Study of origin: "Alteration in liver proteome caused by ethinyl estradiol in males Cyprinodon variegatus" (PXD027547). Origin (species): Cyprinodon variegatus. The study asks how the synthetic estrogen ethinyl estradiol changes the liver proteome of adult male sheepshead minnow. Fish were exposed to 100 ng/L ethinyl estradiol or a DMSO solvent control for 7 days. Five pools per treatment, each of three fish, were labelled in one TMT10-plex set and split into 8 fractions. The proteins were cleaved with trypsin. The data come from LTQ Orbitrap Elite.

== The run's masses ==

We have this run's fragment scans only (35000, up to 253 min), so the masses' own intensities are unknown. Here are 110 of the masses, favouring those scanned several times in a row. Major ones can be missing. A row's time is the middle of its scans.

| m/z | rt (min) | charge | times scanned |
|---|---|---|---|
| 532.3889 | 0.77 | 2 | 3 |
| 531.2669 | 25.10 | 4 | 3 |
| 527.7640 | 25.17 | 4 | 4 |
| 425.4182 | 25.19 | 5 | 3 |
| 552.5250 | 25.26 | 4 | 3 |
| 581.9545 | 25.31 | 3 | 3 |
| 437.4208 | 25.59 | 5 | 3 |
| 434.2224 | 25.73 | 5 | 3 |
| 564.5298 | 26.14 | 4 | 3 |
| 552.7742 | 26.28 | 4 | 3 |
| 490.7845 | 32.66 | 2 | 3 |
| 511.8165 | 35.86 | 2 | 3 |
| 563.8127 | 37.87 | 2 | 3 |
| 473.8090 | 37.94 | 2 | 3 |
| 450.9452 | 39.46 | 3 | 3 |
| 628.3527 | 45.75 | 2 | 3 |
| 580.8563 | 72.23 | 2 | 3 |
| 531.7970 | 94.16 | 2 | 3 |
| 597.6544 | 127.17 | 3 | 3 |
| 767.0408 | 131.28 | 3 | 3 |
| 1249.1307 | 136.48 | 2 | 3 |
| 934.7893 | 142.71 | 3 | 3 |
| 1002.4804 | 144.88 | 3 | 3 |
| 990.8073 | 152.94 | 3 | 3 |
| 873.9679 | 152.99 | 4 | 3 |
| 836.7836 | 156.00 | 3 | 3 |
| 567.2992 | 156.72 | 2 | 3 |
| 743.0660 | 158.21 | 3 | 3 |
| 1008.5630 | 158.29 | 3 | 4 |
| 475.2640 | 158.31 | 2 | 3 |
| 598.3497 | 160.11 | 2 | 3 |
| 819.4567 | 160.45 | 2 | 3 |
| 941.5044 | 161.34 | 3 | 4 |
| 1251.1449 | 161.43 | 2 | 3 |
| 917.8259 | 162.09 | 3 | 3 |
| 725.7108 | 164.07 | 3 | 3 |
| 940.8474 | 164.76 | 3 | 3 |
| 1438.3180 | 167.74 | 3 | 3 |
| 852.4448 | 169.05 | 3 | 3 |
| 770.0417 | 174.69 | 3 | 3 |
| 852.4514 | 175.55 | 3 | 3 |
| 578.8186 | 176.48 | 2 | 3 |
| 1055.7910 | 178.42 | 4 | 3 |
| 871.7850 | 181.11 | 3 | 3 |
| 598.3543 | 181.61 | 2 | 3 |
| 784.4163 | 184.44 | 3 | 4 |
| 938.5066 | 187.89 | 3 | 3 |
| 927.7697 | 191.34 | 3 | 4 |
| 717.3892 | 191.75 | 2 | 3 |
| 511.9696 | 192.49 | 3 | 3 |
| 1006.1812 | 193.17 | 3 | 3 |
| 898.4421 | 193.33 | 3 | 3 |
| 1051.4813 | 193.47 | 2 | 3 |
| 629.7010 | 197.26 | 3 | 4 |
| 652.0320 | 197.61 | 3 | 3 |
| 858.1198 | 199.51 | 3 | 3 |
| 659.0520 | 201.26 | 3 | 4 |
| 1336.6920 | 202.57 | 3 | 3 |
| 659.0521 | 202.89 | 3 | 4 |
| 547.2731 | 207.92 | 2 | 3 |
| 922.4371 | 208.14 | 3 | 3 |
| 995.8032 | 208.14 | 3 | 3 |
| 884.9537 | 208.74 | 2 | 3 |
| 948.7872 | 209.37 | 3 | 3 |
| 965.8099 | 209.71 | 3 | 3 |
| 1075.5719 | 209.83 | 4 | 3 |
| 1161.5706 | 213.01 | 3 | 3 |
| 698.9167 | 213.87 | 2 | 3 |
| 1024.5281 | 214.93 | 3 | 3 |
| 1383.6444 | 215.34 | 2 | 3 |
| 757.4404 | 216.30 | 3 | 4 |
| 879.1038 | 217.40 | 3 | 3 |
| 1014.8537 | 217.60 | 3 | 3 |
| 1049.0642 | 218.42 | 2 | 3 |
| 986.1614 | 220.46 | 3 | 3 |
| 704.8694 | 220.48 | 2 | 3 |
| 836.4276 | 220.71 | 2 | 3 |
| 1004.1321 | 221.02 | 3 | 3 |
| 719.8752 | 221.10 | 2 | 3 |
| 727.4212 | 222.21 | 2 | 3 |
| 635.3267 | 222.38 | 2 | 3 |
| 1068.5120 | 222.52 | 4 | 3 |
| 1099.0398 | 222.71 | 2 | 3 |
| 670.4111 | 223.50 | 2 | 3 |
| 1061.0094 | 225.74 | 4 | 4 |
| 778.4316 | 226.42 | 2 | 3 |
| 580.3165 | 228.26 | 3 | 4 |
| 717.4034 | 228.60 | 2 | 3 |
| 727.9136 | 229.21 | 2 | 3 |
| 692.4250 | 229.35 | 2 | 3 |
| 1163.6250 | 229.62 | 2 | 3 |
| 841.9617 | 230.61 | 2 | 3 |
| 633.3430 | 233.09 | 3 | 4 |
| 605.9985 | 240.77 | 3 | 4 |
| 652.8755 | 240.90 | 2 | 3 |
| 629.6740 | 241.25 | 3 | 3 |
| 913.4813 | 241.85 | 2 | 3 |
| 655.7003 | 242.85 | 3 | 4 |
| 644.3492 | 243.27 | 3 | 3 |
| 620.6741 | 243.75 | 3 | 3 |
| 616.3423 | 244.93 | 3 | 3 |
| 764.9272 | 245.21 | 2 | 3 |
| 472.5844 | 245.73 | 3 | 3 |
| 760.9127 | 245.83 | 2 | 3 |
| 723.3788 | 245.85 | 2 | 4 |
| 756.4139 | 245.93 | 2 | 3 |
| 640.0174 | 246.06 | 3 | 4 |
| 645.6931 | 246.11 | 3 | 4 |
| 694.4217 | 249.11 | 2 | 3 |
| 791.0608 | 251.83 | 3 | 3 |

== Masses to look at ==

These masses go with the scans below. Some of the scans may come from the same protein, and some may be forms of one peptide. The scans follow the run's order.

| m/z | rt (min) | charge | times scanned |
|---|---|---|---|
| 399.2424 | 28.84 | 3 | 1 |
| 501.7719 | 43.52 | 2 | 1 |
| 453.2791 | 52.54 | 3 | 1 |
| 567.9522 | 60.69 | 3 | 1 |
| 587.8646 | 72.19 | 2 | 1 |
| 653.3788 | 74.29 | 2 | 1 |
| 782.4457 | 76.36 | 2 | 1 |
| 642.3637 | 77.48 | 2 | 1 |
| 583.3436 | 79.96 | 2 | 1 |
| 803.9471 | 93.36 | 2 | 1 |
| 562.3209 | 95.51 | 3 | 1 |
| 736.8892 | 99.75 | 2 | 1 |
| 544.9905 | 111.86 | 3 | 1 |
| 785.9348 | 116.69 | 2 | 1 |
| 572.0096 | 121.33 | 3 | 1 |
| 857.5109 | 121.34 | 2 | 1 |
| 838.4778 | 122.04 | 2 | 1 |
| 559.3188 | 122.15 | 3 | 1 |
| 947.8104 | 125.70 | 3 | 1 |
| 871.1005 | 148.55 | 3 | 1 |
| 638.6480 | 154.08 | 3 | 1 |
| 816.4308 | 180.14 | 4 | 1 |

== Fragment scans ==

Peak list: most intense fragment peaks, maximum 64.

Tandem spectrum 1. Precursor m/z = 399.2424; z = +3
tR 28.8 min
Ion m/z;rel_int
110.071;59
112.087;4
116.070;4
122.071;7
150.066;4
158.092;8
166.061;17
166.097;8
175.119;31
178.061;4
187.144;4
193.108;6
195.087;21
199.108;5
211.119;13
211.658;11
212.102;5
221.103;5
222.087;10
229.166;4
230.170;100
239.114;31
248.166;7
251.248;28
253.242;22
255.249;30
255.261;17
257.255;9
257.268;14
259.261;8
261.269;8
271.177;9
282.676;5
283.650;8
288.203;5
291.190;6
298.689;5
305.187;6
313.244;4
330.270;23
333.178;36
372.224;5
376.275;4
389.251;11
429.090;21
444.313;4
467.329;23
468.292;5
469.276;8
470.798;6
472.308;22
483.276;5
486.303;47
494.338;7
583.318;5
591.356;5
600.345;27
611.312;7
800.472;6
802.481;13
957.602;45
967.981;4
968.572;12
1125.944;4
Candidate peptides:
* THK[+229.1629]NPTLR: 0.99
Protein: Adenylyl cyclase-associated protein (A0A3Q2D8C3)
Annotated peaks:
110.07: imm. H
112.09: imm. R-NH3
158.09: y(1)-NH3
175.12: y(1)
211.12: a(2)
221.10: b(2)-H2O
230.17: intact tag
239.11: b(2)
271.18: y(2)-NH3
288.20: y(2)
298.69: b(3)^2+
372.22: y(3)-NH3
389.25: y(3)
468.29: y(4)-H2O
469.28: y(4)-NH3
486.30: y(4)
583.32: y(5)-NH3
600.35: y(5)
957.60: y(6)

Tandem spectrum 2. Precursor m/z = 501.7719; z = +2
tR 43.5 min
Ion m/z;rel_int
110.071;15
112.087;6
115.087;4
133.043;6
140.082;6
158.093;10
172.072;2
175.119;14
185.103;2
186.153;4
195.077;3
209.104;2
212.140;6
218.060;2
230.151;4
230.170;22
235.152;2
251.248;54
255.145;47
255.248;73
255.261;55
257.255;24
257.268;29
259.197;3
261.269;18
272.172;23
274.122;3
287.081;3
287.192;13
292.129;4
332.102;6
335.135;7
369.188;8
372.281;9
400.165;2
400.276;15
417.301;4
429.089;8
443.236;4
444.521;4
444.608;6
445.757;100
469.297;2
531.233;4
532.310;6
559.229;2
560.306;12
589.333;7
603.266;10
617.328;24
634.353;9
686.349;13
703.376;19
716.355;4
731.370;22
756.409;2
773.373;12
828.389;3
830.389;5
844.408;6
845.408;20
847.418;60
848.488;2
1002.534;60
Candidate peptides:
* [+229.1629]-GLC[+57.0215]GNPR: 0.99
Protein: Chromosome 11 open reading frame 54 (A0A3Q2CDL4)
Annotated peaks:
112.09: imm. R-NH3
133.04: imm. C(cam)
158.09: y(1)-NH3
175.12: y(1)
230.17: intact tag
255.15: y(2)-NH3
259.20: a(1)
272.17: y(2)
287.19: b(1)
332.10: internal-C[+57.0215]GN
369.19: y(3)-NH3
372.28: a(2)
400.28: b(2)
443.24: y(4)
532.31: a(3)
560.31: b(3)
589.33: a(4)
603.27: y(5)
617.33: b(4)
703.38: a(5)
716.36: y(6)
731.37: b(5)
1002.53: precursor

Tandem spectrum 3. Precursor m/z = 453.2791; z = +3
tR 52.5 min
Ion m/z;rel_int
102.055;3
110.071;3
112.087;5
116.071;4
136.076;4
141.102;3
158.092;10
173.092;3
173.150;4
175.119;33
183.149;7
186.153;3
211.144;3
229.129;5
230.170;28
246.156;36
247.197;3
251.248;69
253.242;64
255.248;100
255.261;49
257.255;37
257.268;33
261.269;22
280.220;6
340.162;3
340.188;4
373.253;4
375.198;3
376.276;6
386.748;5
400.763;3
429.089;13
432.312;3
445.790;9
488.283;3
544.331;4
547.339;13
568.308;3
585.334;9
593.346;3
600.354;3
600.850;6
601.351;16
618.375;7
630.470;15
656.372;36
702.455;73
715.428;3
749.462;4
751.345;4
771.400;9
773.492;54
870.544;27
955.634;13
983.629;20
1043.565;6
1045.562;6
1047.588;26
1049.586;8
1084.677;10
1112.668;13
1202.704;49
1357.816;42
Candidate peptides:
* [+229.1629]-K[+229.1629]DAPIEAR: 0.99
Protein: Zgc:136439 (A0A3Q2E7J9)
Annotated peaks:
102.06: imm. E
112.09: imm. R-NH3
158.09: y(1)-NH3
175.12: y(1)
229.13: y(2)-NH3
230.17: intact tag
246.16: y(2)
340.19: internal-PIE
375.20: y(3)
488.28: y(4)
568.31: y(5)-NH3
585.33: y(5)
656.37: y(6)
702.46: b(2)
771.40: y(7)
773.49: b(3)
870.54: b(4)
955.63: a(5)
983.63: b(5)
1084.68: a(6)
1112.67: b(6)
1357.82: precursor

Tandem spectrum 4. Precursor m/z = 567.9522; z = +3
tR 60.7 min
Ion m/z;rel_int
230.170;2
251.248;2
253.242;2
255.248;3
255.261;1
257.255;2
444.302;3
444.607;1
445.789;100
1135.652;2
Candidate peptides:
* [+229.1629]-TNYNDRYEEIR: 0.60
Protein: 60S ribosomal protein L7a (A0A3Q2E8Q3), if the peptide is right
Annotated peaks:
230.17: intact tag

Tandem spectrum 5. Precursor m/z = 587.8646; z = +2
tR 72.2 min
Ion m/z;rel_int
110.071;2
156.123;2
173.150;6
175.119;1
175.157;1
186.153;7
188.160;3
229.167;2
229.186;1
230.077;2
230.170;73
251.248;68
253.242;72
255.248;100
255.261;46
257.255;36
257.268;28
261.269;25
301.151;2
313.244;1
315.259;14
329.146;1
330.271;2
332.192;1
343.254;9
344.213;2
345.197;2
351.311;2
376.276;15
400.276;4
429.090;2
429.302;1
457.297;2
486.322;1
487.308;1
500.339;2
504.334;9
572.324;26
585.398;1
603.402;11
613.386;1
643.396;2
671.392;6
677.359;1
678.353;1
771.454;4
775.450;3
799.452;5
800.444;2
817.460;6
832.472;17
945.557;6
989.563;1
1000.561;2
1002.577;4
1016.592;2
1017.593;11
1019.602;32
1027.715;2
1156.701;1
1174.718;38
Candidate peptides:
* [+229.1629]-IGGDVQK[+229.1629]: 0.99
Protein: Adenylyl cyclase-associated protein (A0A3Q2D8C3)
Annotated peaks:
230.17: intact tag
315.26: a(1)
343.25: b(1)
376.28: y(1)
400.28: b(2)
429.30: a(3)
457.30: b(3)
486.32: y(2)-H2O
487.31: y(2)-NH3
504.33: y(2)
572.32: b(4)
603.40: y(3)
643.40: a(5)
671.39: b(5)
771.45: a(6)
775.45: y(5)
799.45: b(6)
832.47: y(6)
1174.72: precursor

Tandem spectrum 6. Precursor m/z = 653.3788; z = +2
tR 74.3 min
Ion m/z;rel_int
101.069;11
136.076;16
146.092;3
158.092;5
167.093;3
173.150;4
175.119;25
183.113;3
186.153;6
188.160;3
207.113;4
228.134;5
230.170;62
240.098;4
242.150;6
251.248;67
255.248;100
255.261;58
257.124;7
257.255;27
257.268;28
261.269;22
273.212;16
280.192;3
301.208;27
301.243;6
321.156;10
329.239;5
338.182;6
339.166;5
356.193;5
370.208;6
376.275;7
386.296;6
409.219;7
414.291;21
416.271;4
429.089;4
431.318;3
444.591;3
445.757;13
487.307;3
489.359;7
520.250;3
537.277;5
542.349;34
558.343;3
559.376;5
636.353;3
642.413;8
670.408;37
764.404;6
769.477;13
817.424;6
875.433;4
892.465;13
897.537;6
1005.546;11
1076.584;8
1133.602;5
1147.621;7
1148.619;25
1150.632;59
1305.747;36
Candidate peptides:
* [+229.1629]-AIQQVQAYR: 0.99
Protein: Adenylyl cyclase-associated protein (A0A3Q2D8C3)
Annotated peaks:
101.07: imm. Q
136.08: imm. Y
158.09: y(1)-NH3
175.12: y(1)
230.17: intact tag
273.21: a(1)
301.21: b(1)
321.16: y(2)-NH3
338.18: y(2)
356.19: internal-QQV
370.21: internal-IQQ
386.30: a(2)
409.22: y(3)
414.29: b(2)
520.25: y(4)-NH3
537.28: y(4)
542.35: b(3)
636.35: y(5)
642.41: a(4)
670.41: b(4)
764.40: y(6)
769.48: b(5)
875.43: y(7)-NH3
892.47: y(7)
897.54: b(6)
1005.55: y(8)
1305.75: precursor

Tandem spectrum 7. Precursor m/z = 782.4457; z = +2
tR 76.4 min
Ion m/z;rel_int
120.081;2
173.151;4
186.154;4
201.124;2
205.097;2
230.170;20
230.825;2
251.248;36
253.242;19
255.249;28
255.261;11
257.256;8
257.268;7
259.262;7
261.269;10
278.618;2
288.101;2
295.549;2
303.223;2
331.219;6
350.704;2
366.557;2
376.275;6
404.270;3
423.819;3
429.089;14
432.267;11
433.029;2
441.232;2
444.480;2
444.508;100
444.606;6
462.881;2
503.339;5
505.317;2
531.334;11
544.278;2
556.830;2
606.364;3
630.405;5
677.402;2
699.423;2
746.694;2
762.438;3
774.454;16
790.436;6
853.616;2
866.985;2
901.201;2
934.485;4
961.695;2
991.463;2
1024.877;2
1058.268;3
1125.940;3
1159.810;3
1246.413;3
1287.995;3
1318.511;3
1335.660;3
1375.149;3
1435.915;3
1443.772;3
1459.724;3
Candidate peptides:
* [+229.1629]-TTVVC[+57.0215]PATEK[+229.1629]: 0.99
Protein: m7GpppX diphosphatase (A0A3Q2CUI5)
Annotated peaks:
230.17: intact tag
303.22: a(1)
331.22: b(1)
376.28: y(1)
404.27: a(2)
432.27: b(2)
503.34: a(3)
505.32: y(2)
531.33: b(3)
606.36: y(3)
630.41: b(4)
677.40: y(4)
762.44: a(5)
774.45: y(5)
790.44: b(5)
934.49: y(6)

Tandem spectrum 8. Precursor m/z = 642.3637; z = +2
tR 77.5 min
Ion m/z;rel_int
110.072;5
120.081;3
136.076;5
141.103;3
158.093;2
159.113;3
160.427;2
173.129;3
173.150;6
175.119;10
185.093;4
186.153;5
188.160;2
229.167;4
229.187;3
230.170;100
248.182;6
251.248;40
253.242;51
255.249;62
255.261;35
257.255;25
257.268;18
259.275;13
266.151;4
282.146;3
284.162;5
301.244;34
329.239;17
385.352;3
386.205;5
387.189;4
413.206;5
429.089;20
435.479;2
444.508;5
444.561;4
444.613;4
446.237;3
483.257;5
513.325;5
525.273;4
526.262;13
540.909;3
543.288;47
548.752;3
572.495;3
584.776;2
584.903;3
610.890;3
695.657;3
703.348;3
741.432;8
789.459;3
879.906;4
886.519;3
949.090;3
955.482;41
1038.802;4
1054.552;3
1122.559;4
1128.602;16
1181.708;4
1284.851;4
Candidate peptides:
* [+229.1629]-VPSVEPPSSR: 0.60
Protein: Protein 4.1 (A0A3Q2FN81), if the peptide is right
Annotated peaks:
158.09: y(1)-NH3
175.12: y(1)
230.17: intact tag
266.15: internal-PSV-H2O
282.15: internal-PPS
284.16: internal-PSV
301.24: a(1)
329.24: b(1)
386.21: y(7)^2+
413.21: internal-PSVE
446.24: y(4)
513.33: b(3)
525.27: y(5)-H2O
526.26: y(5)-NH3
543.29: y(5)
741.43: b(5)
955.48: y(9)

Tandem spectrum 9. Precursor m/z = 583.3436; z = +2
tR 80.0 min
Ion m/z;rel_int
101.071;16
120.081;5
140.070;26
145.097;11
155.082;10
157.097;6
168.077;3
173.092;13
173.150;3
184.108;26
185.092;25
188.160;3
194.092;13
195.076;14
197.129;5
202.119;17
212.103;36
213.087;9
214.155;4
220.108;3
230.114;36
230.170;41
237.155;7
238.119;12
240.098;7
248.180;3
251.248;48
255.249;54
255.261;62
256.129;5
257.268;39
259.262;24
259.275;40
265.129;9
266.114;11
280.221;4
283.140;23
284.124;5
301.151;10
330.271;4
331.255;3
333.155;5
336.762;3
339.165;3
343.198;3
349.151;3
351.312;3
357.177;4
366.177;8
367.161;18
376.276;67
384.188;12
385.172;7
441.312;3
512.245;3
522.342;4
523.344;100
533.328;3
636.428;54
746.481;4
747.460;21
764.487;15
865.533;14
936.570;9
Candidate peptides:
* QTATQLFK[+229.1629]: 0.99
Protein: 60S ribosomal protein L7a (A0A3Q2E8Q3)
Annotated peaks:
101.07: a(1)
120.08: imm. F
145.10: internal-TA-CO
155.08: internal-TA-H2O
173.09: internal-TA
202.12: a(2)
212.10: b(2)-H2O
213.09: b(2)-NH3
230.11: b(2)
230.17: intact tag
283.14: b(3)-H2O
284.12: b(3)-NH3
301.15: b(3)
343.20: internal-TQL
376.28: y(1)
384.19: b(4)-H2O
385.17: b(4)-NH3
512.25: b(5)-H2O
523.34: y(2)
636.43: y(3)
746.48: y(4)-H2O
747.46: y(4)-NH3
764.49: y(4)
865.53: y(5)
936.57: y(6)

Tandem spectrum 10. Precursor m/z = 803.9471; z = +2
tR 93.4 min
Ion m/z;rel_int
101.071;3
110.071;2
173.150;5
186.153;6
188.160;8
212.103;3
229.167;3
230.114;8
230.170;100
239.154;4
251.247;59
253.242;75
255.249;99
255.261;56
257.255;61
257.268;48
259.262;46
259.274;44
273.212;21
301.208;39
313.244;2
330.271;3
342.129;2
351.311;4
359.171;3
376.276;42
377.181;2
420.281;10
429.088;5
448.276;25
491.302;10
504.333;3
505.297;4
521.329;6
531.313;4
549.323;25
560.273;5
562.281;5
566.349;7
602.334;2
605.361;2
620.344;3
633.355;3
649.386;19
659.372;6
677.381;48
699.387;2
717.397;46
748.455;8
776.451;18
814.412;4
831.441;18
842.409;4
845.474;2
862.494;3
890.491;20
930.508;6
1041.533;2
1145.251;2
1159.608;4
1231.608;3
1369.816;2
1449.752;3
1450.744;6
Candidate peptides:
* [+229.1629]-AFTQVNPEDK[+229.1629]: 0.99
Protein: 60S ribosomal protein L7a (A0A3Q2E8Q3)
Annotated peaks:
101.07: imm. Q
230.17: intact tag
273.21: a(1)
301.21: b(1)
342.13: internal-PED
359.17: internal-FTQ-H2O
376.28: y(1)
377.18: internal-FTQ
420.28: a(2)
448.28: b(2)
491.30: y(2)
521.33: a(3)
531.31: b(3)-H2O
549.32: b(3)
602.33: y(3)-H2O
620.34: y(3)
649.39: a(4)
659.37: b(4)-H2O
677.38: b(4)
699.39: y(4)-H2O
717.40: y(4)
748.46: a(5)
776.45: b(5)
814.41: y(5)-NH3
831.44: y(5)
862.49: a(6)
890.49: b(6)
930.51: y(6)
1041.53: y(7)-NH3
1159.61: y(8)
1231.61: b(9)

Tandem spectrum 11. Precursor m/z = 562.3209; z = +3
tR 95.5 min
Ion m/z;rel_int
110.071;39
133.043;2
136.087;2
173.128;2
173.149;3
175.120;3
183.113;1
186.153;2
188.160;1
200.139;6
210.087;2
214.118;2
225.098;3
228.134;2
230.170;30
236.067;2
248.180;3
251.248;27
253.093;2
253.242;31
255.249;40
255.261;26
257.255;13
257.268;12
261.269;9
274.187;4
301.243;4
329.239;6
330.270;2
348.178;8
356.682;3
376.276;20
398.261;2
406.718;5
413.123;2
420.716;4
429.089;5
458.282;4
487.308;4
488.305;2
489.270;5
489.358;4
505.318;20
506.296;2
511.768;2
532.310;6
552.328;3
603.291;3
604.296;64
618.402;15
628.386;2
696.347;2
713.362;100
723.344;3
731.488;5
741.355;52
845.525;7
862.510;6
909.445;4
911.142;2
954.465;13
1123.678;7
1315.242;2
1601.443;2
Candidate peptides:
* [+229.1629]-VC[+57.0215]DHVNLLEK[+229.1629]: 0.99
Protein: Protein 4.1 (A0A3Q2FN81)
Annotated peaks:
110.07: imm. H
133.04: imm. C(cam)
230.17: intact tag
301.24: a(1)
329.24: b(1)
376.28: y(1)
413.12: internal-C[+57.0215]DH
420.72: b(5)^2+
487.31: y(2)-H2O
489.27: b(2)
505.32: y(2)
604.30: b(3)
618.40: y(3)
713.36: a(4)
723.34: b(4)-H2O
731.49: y(4)
741.36: b(4)
845.53: y(5)
954.47: b(6)

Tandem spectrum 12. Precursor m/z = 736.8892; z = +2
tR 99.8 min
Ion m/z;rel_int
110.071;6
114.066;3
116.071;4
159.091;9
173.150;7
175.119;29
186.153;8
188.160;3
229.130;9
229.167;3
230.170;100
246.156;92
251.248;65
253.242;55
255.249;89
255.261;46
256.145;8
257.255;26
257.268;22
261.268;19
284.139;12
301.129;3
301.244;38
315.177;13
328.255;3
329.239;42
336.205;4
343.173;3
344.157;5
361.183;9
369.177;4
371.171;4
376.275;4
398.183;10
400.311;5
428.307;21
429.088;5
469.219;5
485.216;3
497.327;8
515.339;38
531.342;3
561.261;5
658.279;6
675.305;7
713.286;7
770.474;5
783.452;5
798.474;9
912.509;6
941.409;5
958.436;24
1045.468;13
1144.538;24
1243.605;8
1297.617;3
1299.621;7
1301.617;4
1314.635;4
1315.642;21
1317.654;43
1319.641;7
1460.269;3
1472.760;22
Candidate peptides:
* [+229.1629]-VVSPWNAEDAR: 0.99
Protein: Pyruvate dehydrogenase E1 component subunit beta (A0A3Q2DJD7)
Annotated peaks:
159.09: imm. W
175.12: y(1)
229.13: y(2)-NH3
230.17: intact tag
246.16: y(2)
301.24: a(1)
329.24: b(1)
343.17: y(3)-H2O
344.16: y(3)-NH3
361.18: y(3)
371.17: internal-SPW
398.18: internal-PWN
400.31: a(2)
428.31: b(2)
469.22: internal-PWNA
485.22: internal-SPWN
497.33: b(3)-H2O
515.34: b(3)
561.26: y(5)
658.28: y(6)-NH3
675.31: y(6)
713.29: internal-PWNAED
770.47: a(5)
798.47: b(5)
912.51: b(6)
941.41: y(8)-NH3
958.44: y(8)
1045.47: y(9)
1144.54: y(10)
1472.76: precursor

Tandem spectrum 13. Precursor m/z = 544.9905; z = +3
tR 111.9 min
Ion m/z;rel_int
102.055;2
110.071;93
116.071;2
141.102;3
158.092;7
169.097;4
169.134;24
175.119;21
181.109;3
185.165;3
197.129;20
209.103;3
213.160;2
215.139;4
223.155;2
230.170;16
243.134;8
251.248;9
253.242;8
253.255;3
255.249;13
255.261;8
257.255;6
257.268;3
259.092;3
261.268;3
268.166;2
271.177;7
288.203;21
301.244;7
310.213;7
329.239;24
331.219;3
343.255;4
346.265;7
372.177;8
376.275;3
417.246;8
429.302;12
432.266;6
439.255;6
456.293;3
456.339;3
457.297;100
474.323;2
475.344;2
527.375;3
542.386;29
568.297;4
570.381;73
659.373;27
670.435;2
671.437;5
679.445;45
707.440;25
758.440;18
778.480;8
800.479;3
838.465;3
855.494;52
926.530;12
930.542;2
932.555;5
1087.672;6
Candidate peptides:
* [+229.1629]-VQLHAPVLEELR: 0.90
Protein: Chromosome 11 open reading frame 54 (A0A3Q2CDL4)
Annotated peaks:
102.06: imm. E
110.07: imm. H
141.10: internal-AP-CO
158.09: y(1)-NH3
169.10: internal-AP
169.13: internal-PV-CO
175.12: y(1)
181.11: internal-HA-CO
185.17: internal-VL-CO
197.13: internal-PV
209.10: internal-HA
213.16: internal-VL
215.14: internal-LE-CO
230.17: intact tag
243.13: internal-LE
259.09: internal-EE
268.17: internal-APV
271.18: y(2)-NH3
288.20: y(2)
301.24: a(1)
310.21: internal-PVL
329.24: b(1)
372.18: internal-LEE
417.25: y(3)
429.30: a(2)
439.26: internal-PVLE
457.30: b(2)
542.39: a(3)
568.30: internal-PVLEE
570.38: b(3)
659.37: y(5)
679.45: a(4)
707.44: b(4)
758.44: y(6)
778.48: b(5)
838.47: y(7)-NH3
855.49: y(7)
926.53: y(8)
1087.67: b(8)

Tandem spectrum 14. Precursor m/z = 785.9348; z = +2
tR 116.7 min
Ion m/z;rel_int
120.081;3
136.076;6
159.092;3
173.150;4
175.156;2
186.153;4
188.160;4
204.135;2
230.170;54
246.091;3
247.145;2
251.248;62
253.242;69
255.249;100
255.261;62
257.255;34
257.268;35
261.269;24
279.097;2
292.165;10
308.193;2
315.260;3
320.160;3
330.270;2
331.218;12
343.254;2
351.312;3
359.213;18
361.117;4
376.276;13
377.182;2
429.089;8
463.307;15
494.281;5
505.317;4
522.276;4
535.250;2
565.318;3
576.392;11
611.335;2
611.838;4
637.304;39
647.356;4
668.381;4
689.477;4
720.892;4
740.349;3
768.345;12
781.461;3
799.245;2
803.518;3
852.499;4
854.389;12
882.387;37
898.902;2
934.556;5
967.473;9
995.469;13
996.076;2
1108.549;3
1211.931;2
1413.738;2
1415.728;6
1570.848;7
Candidate peptides:
* [+229.1629]-EYDMNIISK[+229.1629]: 0.99
Protein: Chromosome 11 open reading frame 54 (A0A3Q2CDL4)
Annotated peaks:
136.08: imm. Y
230.17: intact tag
331.22: a(1)
359.21: b(1)
361.12: internal-DMN
376.28: y(1)
463.31: y(2)
494.28: a(2)
522.28: b(2)
576.39: y(3)
637.30: b(3)
689.48: y(4)
740.35: a(4)
768.35: b(4)
803.52: y(5)
854.39: a(5)
882.39: b(5)
934.56: y(6)
967.47: a(6)
995.47: b(6)
1108.55: b(7)
1570.85: precursor

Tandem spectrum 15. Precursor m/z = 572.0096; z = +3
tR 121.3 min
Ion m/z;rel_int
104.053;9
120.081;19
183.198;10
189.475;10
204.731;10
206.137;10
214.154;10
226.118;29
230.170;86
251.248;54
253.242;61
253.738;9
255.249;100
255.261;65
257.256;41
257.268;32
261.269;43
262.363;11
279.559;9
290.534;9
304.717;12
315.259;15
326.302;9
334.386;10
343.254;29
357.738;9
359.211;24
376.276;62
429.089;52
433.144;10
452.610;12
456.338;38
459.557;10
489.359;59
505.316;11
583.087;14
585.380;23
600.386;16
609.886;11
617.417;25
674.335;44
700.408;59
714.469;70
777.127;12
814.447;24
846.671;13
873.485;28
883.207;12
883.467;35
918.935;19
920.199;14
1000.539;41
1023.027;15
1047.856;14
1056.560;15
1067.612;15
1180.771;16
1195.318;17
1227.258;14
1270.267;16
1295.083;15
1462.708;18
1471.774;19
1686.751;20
Candidate peptides:
* [+229.1629]-ILEDNSVPQIK[+229.1629]: 0.99
Protein: Pyruvate dehydrogenase E1 component subunit beta (A0A3Q2DJD7)
Annotated peaks:
230.17: intact tag
315.26: a(1)
343.25: b(1)
357.74: y(4)^2+
376.28: y(1)
456.34: b(2)
489.36: y(2)
585.38: b(3)
600.39: y(3)-NH3
617.42: y(3)
700.41: b(4)
714.47: y(4)
814.45: b(5)
883.47: b(6)-H2O

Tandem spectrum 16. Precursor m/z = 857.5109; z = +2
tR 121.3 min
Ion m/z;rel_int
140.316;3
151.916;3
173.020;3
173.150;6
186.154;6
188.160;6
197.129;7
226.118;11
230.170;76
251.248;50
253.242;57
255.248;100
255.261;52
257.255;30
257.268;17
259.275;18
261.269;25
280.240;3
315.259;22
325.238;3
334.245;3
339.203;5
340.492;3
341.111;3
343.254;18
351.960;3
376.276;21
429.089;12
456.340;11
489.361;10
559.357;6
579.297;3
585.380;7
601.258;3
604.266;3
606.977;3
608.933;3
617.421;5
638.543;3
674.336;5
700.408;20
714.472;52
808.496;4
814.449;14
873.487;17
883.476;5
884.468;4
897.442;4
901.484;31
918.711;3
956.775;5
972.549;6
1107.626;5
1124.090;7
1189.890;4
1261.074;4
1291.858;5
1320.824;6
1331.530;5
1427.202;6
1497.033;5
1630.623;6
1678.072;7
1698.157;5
Same neutral mass as scan 15, at another charge and at about the same time. Shared peaks include scan 15's b(2), b(3), b(4), b(5), y(1), y(2), y(3) and y(4).
Candidate peptides:
* [+229.1629]-ILEDNSVPQIK[+229.1629]: 0.99
Protein: Pyruvate dehydrogenase E1 component subunit beta (A0A3Q2DJD7)
Annotated peaks:
230.17: intact tag
315.26: a(1)
339.20: internal-PQI
343.25: b(1)
376.28: y(1)
456.34: b(2)
489.36: y(2)
585.38: b(3)
617.42: y(3)
700.41: b(4)
714.47: y(4)
814.45: b(5)
873.49: a(6)
883.48: b(6)-H2O
901.48: b(6)

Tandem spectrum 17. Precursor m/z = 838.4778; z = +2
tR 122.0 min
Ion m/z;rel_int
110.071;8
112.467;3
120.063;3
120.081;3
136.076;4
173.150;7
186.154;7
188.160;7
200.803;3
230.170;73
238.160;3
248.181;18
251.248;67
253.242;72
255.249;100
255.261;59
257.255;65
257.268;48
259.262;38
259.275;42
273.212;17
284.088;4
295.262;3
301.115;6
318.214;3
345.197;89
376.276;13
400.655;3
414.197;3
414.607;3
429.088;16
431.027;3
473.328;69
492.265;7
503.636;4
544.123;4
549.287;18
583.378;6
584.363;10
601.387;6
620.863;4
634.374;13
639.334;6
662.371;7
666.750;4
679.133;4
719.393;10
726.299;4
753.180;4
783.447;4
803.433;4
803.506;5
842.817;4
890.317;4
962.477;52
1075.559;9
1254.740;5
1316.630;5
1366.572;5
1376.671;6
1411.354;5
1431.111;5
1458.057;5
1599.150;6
Candidate peptides:
* [+229.1629]-N[+0.9840]FGIGQDIQPK[+229.1629]: 0.99
Protein: 60S ribosomal protein L7a (A0A3Q2E8Q3)
Annotated peaks:
120.08: imm. F
230.17: intact tag
301.12: internal-GQD
345.20: b(1)
376.28: y(1)
414.20: internal-IGQD
473.33: y(2)
492.27: b(2)
549.29: b(3)
583.38: y(3)-H2O
584.36: y(3)-NH3
601.39: y(3)
634.37: a(4)
662.37: b(4)
719.39: b(5)
962.48: b(7)
1075.56: b(8)

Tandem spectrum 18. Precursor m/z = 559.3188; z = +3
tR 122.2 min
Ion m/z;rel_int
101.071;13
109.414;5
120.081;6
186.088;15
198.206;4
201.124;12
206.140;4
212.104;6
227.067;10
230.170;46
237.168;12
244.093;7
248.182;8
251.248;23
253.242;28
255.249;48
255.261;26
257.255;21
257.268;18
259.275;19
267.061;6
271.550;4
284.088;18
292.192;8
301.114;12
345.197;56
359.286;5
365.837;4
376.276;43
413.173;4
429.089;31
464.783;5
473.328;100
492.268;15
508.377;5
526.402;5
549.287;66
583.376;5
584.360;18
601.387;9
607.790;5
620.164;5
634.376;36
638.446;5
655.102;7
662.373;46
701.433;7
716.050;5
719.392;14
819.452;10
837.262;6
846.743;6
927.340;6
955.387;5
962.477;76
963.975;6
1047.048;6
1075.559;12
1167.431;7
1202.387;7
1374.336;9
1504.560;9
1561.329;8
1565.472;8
The same neutral mass as scan 17, at another charge and at about the same time. Recurring here: scan 17's b(3), b(4), b(5), b(7), b(8), y(1), y(2) and y(3).
Candidate peptides:
* [+229.1629]-N[+0.9840]FGIGQDIQPK[+229.1629]: 0.99
Protein: 60S ribosomal protein L7a (A0A3Q2E8Q3)
Annotated peaks:
101.07: imm. Q
120.08: imm. F
186.09: internal-GQ
230.17: intact tag
237.17: y(2)^2+
244.09: internal-QD
301.11: internal-GQD
345.20: b(1)
376.28: y(1)
473.33: y(2)
492.27: b(2)
549.29: b(3)
583.38: y(3)-H2O
584.36: y(3)-NH3
601.39: y(3)
634.38: a(4)
662.37: b(4)
719.39: b(5)
962.48: b(7)
1075.56: b(8)

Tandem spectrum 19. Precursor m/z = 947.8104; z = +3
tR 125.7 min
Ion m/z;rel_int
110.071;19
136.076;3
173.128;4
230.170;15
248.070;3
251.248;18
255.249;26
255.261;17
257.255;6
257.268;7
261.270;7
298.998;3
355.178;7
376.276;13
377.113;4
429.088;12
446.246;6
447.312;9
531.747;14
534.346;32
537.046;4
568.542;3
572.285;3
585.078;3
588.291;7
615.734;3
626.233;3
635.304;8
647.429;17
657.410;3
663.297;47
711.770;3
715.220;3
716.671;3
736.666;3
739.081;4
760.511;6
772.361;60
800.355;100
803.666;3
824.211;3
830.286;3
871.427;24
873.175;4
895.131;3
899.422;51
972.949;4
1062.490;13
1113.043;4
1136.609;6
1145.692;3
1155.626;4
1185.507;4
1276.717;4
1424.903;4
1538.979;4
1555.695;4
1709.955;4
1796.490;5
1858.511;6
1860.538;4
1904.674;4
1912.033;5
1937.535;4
Candidate peptides:
* [+229.1629]-TDGC[+57.0215]HVYLSQDSLSC[+57.0215]EIISAK[+229.1629]: 0.99
Protein: Adenylyl cyclase-associated protein (A0A3Q2D8C3)
Annotated peaks:
110.07: imm. H
136.08: imm. Y
230.17: intact tag
248.07: internal-SC[+57.0215]
376.28: y(1)
377.11: internal-SC[+57.0215]E
446.25: b(2)
447.31: y(2)
531.75: b(7)^2+
534.35: y(3)
588.29: b(8)^2+
635.30: a(4)
647.43: y(4)
663.30: b(4)
760.51: y(5)
772.36: a(5)
800.36: b(5)
871.43: a(6)
899.42: b(6)
1062.49: b(7)
1136.61: y(8)

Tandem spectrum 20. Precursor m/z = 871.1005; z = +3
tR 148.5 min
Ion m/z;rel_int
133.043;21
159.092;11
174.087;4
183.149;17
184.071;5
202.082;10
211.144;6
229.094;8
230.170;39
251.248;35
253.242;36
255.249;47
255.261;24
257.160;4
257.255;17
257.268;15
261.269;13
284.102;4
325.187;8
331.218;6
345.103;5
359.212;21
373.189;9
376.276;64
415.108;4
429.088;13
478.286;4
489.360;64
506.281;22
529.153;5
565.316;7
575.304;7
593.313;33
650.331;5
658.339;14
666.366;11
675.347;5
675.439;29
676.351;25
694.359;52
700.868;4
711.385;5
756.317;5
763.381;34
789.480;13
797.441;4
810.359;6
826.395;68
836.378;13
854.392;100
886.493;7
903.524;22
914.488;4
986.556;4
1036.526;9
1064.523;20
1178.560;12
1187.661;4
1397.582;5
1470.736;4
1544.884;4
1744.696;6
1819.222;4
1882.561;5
Candidate peptides:
* [+229.1629]-EFSTC[+57.0215]PLNSNDDVNNWLK[+229.1629]: 0.99
Protein: Chromosome 11 open reading frame 54 (A0A3Q2CDL4)
Annotated peaks:
133.04: imm. C(cam)
159.09: imm. W
174.09: internal-NS-CO
183.15: internal-PL-CO
184.07: internal-NS-H2O
202.08: internal-NS
211.14: internal-PL
229.09: internal-NN
230.17: intact tag
325.19: internal-PLN
331.22: a(1)
345.10: internal-NDD
359.21: b(1)
376.28: y(1)
478.29: a(2)
489.36: y(2)
506.28: b(2)
565.32: a(3)
575.30: b(3)-H2O
593.31: b(3)
666.37: a(4)
675.44: y(3)
676.35: b(4)-H2O
694.36: b(4)
789.48: y(4)
826.40: a(5)
836.38: b(5)-H2O
854.39: b(5)
886.49: y(5)-NH3
903.52: y(5)
1036.53: a(7)
1064.52: b(7)
1178.56: b(8)

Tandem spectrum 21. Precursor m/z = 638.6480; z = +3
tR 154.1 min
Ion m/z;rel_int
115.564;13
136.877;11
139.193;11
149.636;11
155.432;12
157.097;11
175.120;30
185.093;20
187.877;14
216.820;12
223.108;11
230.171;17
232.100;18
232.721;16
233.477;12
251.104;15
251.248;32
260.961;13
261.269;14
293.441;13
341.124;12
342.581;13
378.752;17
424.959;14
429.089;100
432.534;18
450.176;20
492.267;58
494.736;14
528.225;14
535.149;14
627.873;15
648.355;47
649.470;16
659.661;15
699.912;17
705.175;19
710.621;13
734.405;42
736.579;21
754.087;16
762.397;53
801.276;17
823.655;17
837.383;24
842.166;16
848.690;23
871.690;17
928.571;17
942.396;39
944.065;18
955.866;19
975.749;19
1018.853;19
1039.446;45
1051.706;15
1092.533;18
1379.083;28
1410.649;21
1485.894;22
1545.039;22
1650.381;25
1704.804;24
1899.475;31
Candidate peptides:
* [+229.1629]-FDVGNLPSYLEC[+57.0215]DR: 0.99
Protein: Zgc:136439 (A0A3Q2E7J9)
Annotated peaks:
175.12: y(1)
230.17: intact tag
450.18: y(3)
492.27: b(2)
648.36: b(4)
734.41: a(5)
762.40: b(5)
942.40: y(7)
1039.45: y(8)

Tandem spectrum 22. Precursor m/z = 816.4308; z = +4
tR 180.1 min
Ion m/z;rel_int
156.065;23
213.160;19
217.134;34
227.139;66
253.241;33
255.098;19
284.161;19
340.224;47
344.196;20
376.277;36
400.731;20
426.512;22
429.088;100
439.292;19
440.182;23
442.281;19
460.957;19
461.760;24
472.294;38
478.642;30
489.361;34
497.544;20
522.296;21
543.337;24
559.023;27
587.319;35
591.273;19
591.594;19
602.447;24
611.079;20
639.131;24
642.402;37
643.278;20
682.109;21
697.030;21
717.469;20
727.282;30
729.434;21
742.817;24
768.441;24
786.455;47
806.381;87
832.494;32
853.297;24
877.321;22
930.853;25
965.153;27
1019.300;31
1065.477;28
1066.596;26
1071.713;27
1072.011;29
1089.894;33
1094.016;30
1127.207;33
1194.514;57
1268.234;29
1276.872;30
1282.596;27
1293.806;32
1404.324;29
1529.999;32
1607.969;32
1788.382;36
Candidate peptides:
* [+229.1629]-LEAVSGPGGGAGGSAGGAAAPFVEAYDDIIK[+229.1629]: 0.90
Protein: Adenylyl cyclase-associated protein (A0A3Q2D8C3)
Annotated peaks:
376.28: y(1)
472.29: b(2)
489.36: y(2)
543.34: b(3)
602.45: y(3)
642.40: b(4)
717.47: y(4)
729.43: b(5)
768.44: b(6)-H2O
786.46: b(6)
832.49: y(5)
1066.60: y(7)

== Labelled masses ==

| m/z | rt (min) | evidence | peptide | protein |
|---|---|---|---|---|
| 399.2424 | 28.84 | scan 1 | THK[+229.1629]NPTLR | Adenylyl cyclase-associated protein (A0A3Q2D8C3) |
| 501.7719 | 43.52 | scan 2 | [+229.1629]-GLC[+57.0215]GNPR | Chromosome 11 open reading frame 54 (A0A3Q2CDL4) |
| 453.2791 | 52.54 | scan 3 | [+229.1629]-K[+229.1629]DAPIEAR | Zgc:136439 (A0A3Q2E7J9) |
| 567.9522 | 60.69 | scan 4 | [+229.1629]-TNYNDRYEEIR (uncertain) | 60S ribosomal protein L7a (A0A3Q2E8Q3), if the peptide is right |
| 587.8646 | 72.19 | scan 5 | [+229.1629]-IGGDVQK[+229.1629] | Adenylyl cyclase-associated protein (A0A3Q2D8C3) |
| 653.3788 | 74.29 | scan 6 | [+229.1629]-AIQQVQAYR | Adenylyl cyclase-associated protein (A0A3Q2D8C3) |
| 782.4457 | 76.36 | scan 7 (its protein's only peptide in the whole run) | [+229.1629]-TTVVC[+57.0215]PATEK[+229.1629] | m7GpppX diphosphatase (A0A3Q2CUI5) (rests on one peptide) |
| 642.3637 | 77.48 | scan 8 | [+229.1629]-VPSVEPPSSR (uncertain) | Protein 4.1 (A0A3Q2FN81), if the peptide is right |
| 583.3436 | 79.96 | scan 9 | QTATQLFK[+229.1629] | 60S ribosomal protein L7a (A0A3Q2E8Q3) |
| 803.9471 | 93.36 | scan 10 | [+229.1629]-AFTQVNPEDK[+229.1629] | 60S ribosomal protein L7a (A0A3Q2E8Q3) |
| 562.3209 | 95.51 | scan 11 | [+229.1629]-VC[+57.0215]DHVNLLEK[+229.1629] | Protein 4.1 (A0A3Q2FN81) |
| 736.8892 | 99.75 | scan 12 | [+229.1629]-VVSPWNAEDAR | Pyruvate dehydrogenase E1 component subunit beta (A0A3Q2DJD7) |
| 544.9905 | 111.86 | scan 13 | [+229.1629]-VQLHAPVLEELR | Chromosome 11 open reading frame 54 (A0A3Q2CDL4) |
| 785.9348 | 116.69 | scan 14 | [+229.1629]-EYDMNIISK[+229.1629] | Chromosome 11 open reading frame 54 (A0A3Q2CDL4) |
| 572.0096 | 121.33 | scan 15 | [+229.1629]-ILEDNSVPQIK[+229.1629] | Pyruvate dehydrogenase E1 component subunit beta (A0A3Q2DJD7) |
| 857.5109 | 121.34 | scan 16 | [+229.1629]-ILEDNSVPQIK[+229.1629] | Pyruvate dehydrogenase E1 component subunit beta (A0A3Q2DJD7) |
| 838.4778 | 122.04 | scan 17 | [+229.1629]-N[+0.9840]FGIGQDIQPK[+229.1629] | 60S ribosomal protein L7a (A0A3Q2E8Q3) |
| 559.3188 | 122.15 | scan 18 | [+229.1629]-N[+0.9840]FGIGQDIQPK[+229.1629] | 60S ribosomal protein L7a (A0A3Q2E8Q3) |
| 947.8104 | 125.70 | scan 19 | [+229.1629]-TDGC[+57.0215]HVYLSQDSLSC[+57.0215]EIISAK[+229.1629] | Adenylyl cyclase-associated protein (A0A3Q2D8C3) |
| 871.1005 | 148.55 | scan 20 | [+229.1629]-EFSTC[+57.0215]PLNSNDDVNNWLK[+229.1629] | Chromosome 11 open reading frame 54 (A0A3Q2CDL4) |
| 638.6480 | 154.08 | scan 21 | [+229.1629]-FDVGNLPSYLEC[+57.0215]DR | Zgc:136439 (A0A3Q2E7J9) |
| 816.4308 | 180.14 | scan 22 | [+229.1629]-LEAVSGPGGGAGGSAGGAAAPFVEAYDDIIK[+229.1629] | Adenylyl cyclase-associated protein (A0A3Q2D8C3) |

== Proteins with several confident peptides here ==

- Scans 1, 5, 6, 19 and 22: 5 peptides of Adenylyl cyclase-associated protein (A0A3Q2D8C3). These scans cover residues 19-49, 62-68, 108-116, 279-286 and 414-434 of its 476 residues.
- Scans 2, 13, 14 and 20: 4 peptides of Chromosome 11 open reading frame 54 (A0A3Q2CDL4). These scans cover residues 55-66, 101-107, 126-134 and 271-288 of its 364 residues.
- Scans 3 and 21: 2 peptides of Zgc:136439 (A0A3Q2E7J9). These scans cover residues 215-222 and 247-260 of its 274 residues.
- Scans 9, 10, 17 and 18: 3 peptides of 60S ribosomal protein L7a (A0A3Q2E8Q3). These scans cover residues 46-56, 98-105 and 211-220 of its 274 residues. Scan 4 may belong here too.
- Scans 12, 15 and 16: 2 peptides of Pyruvate dehydrogenase E1 component subunit beta (A0A3Q2DJD7). These scans cover residues 175-185 and 338-348 of its 360 residues.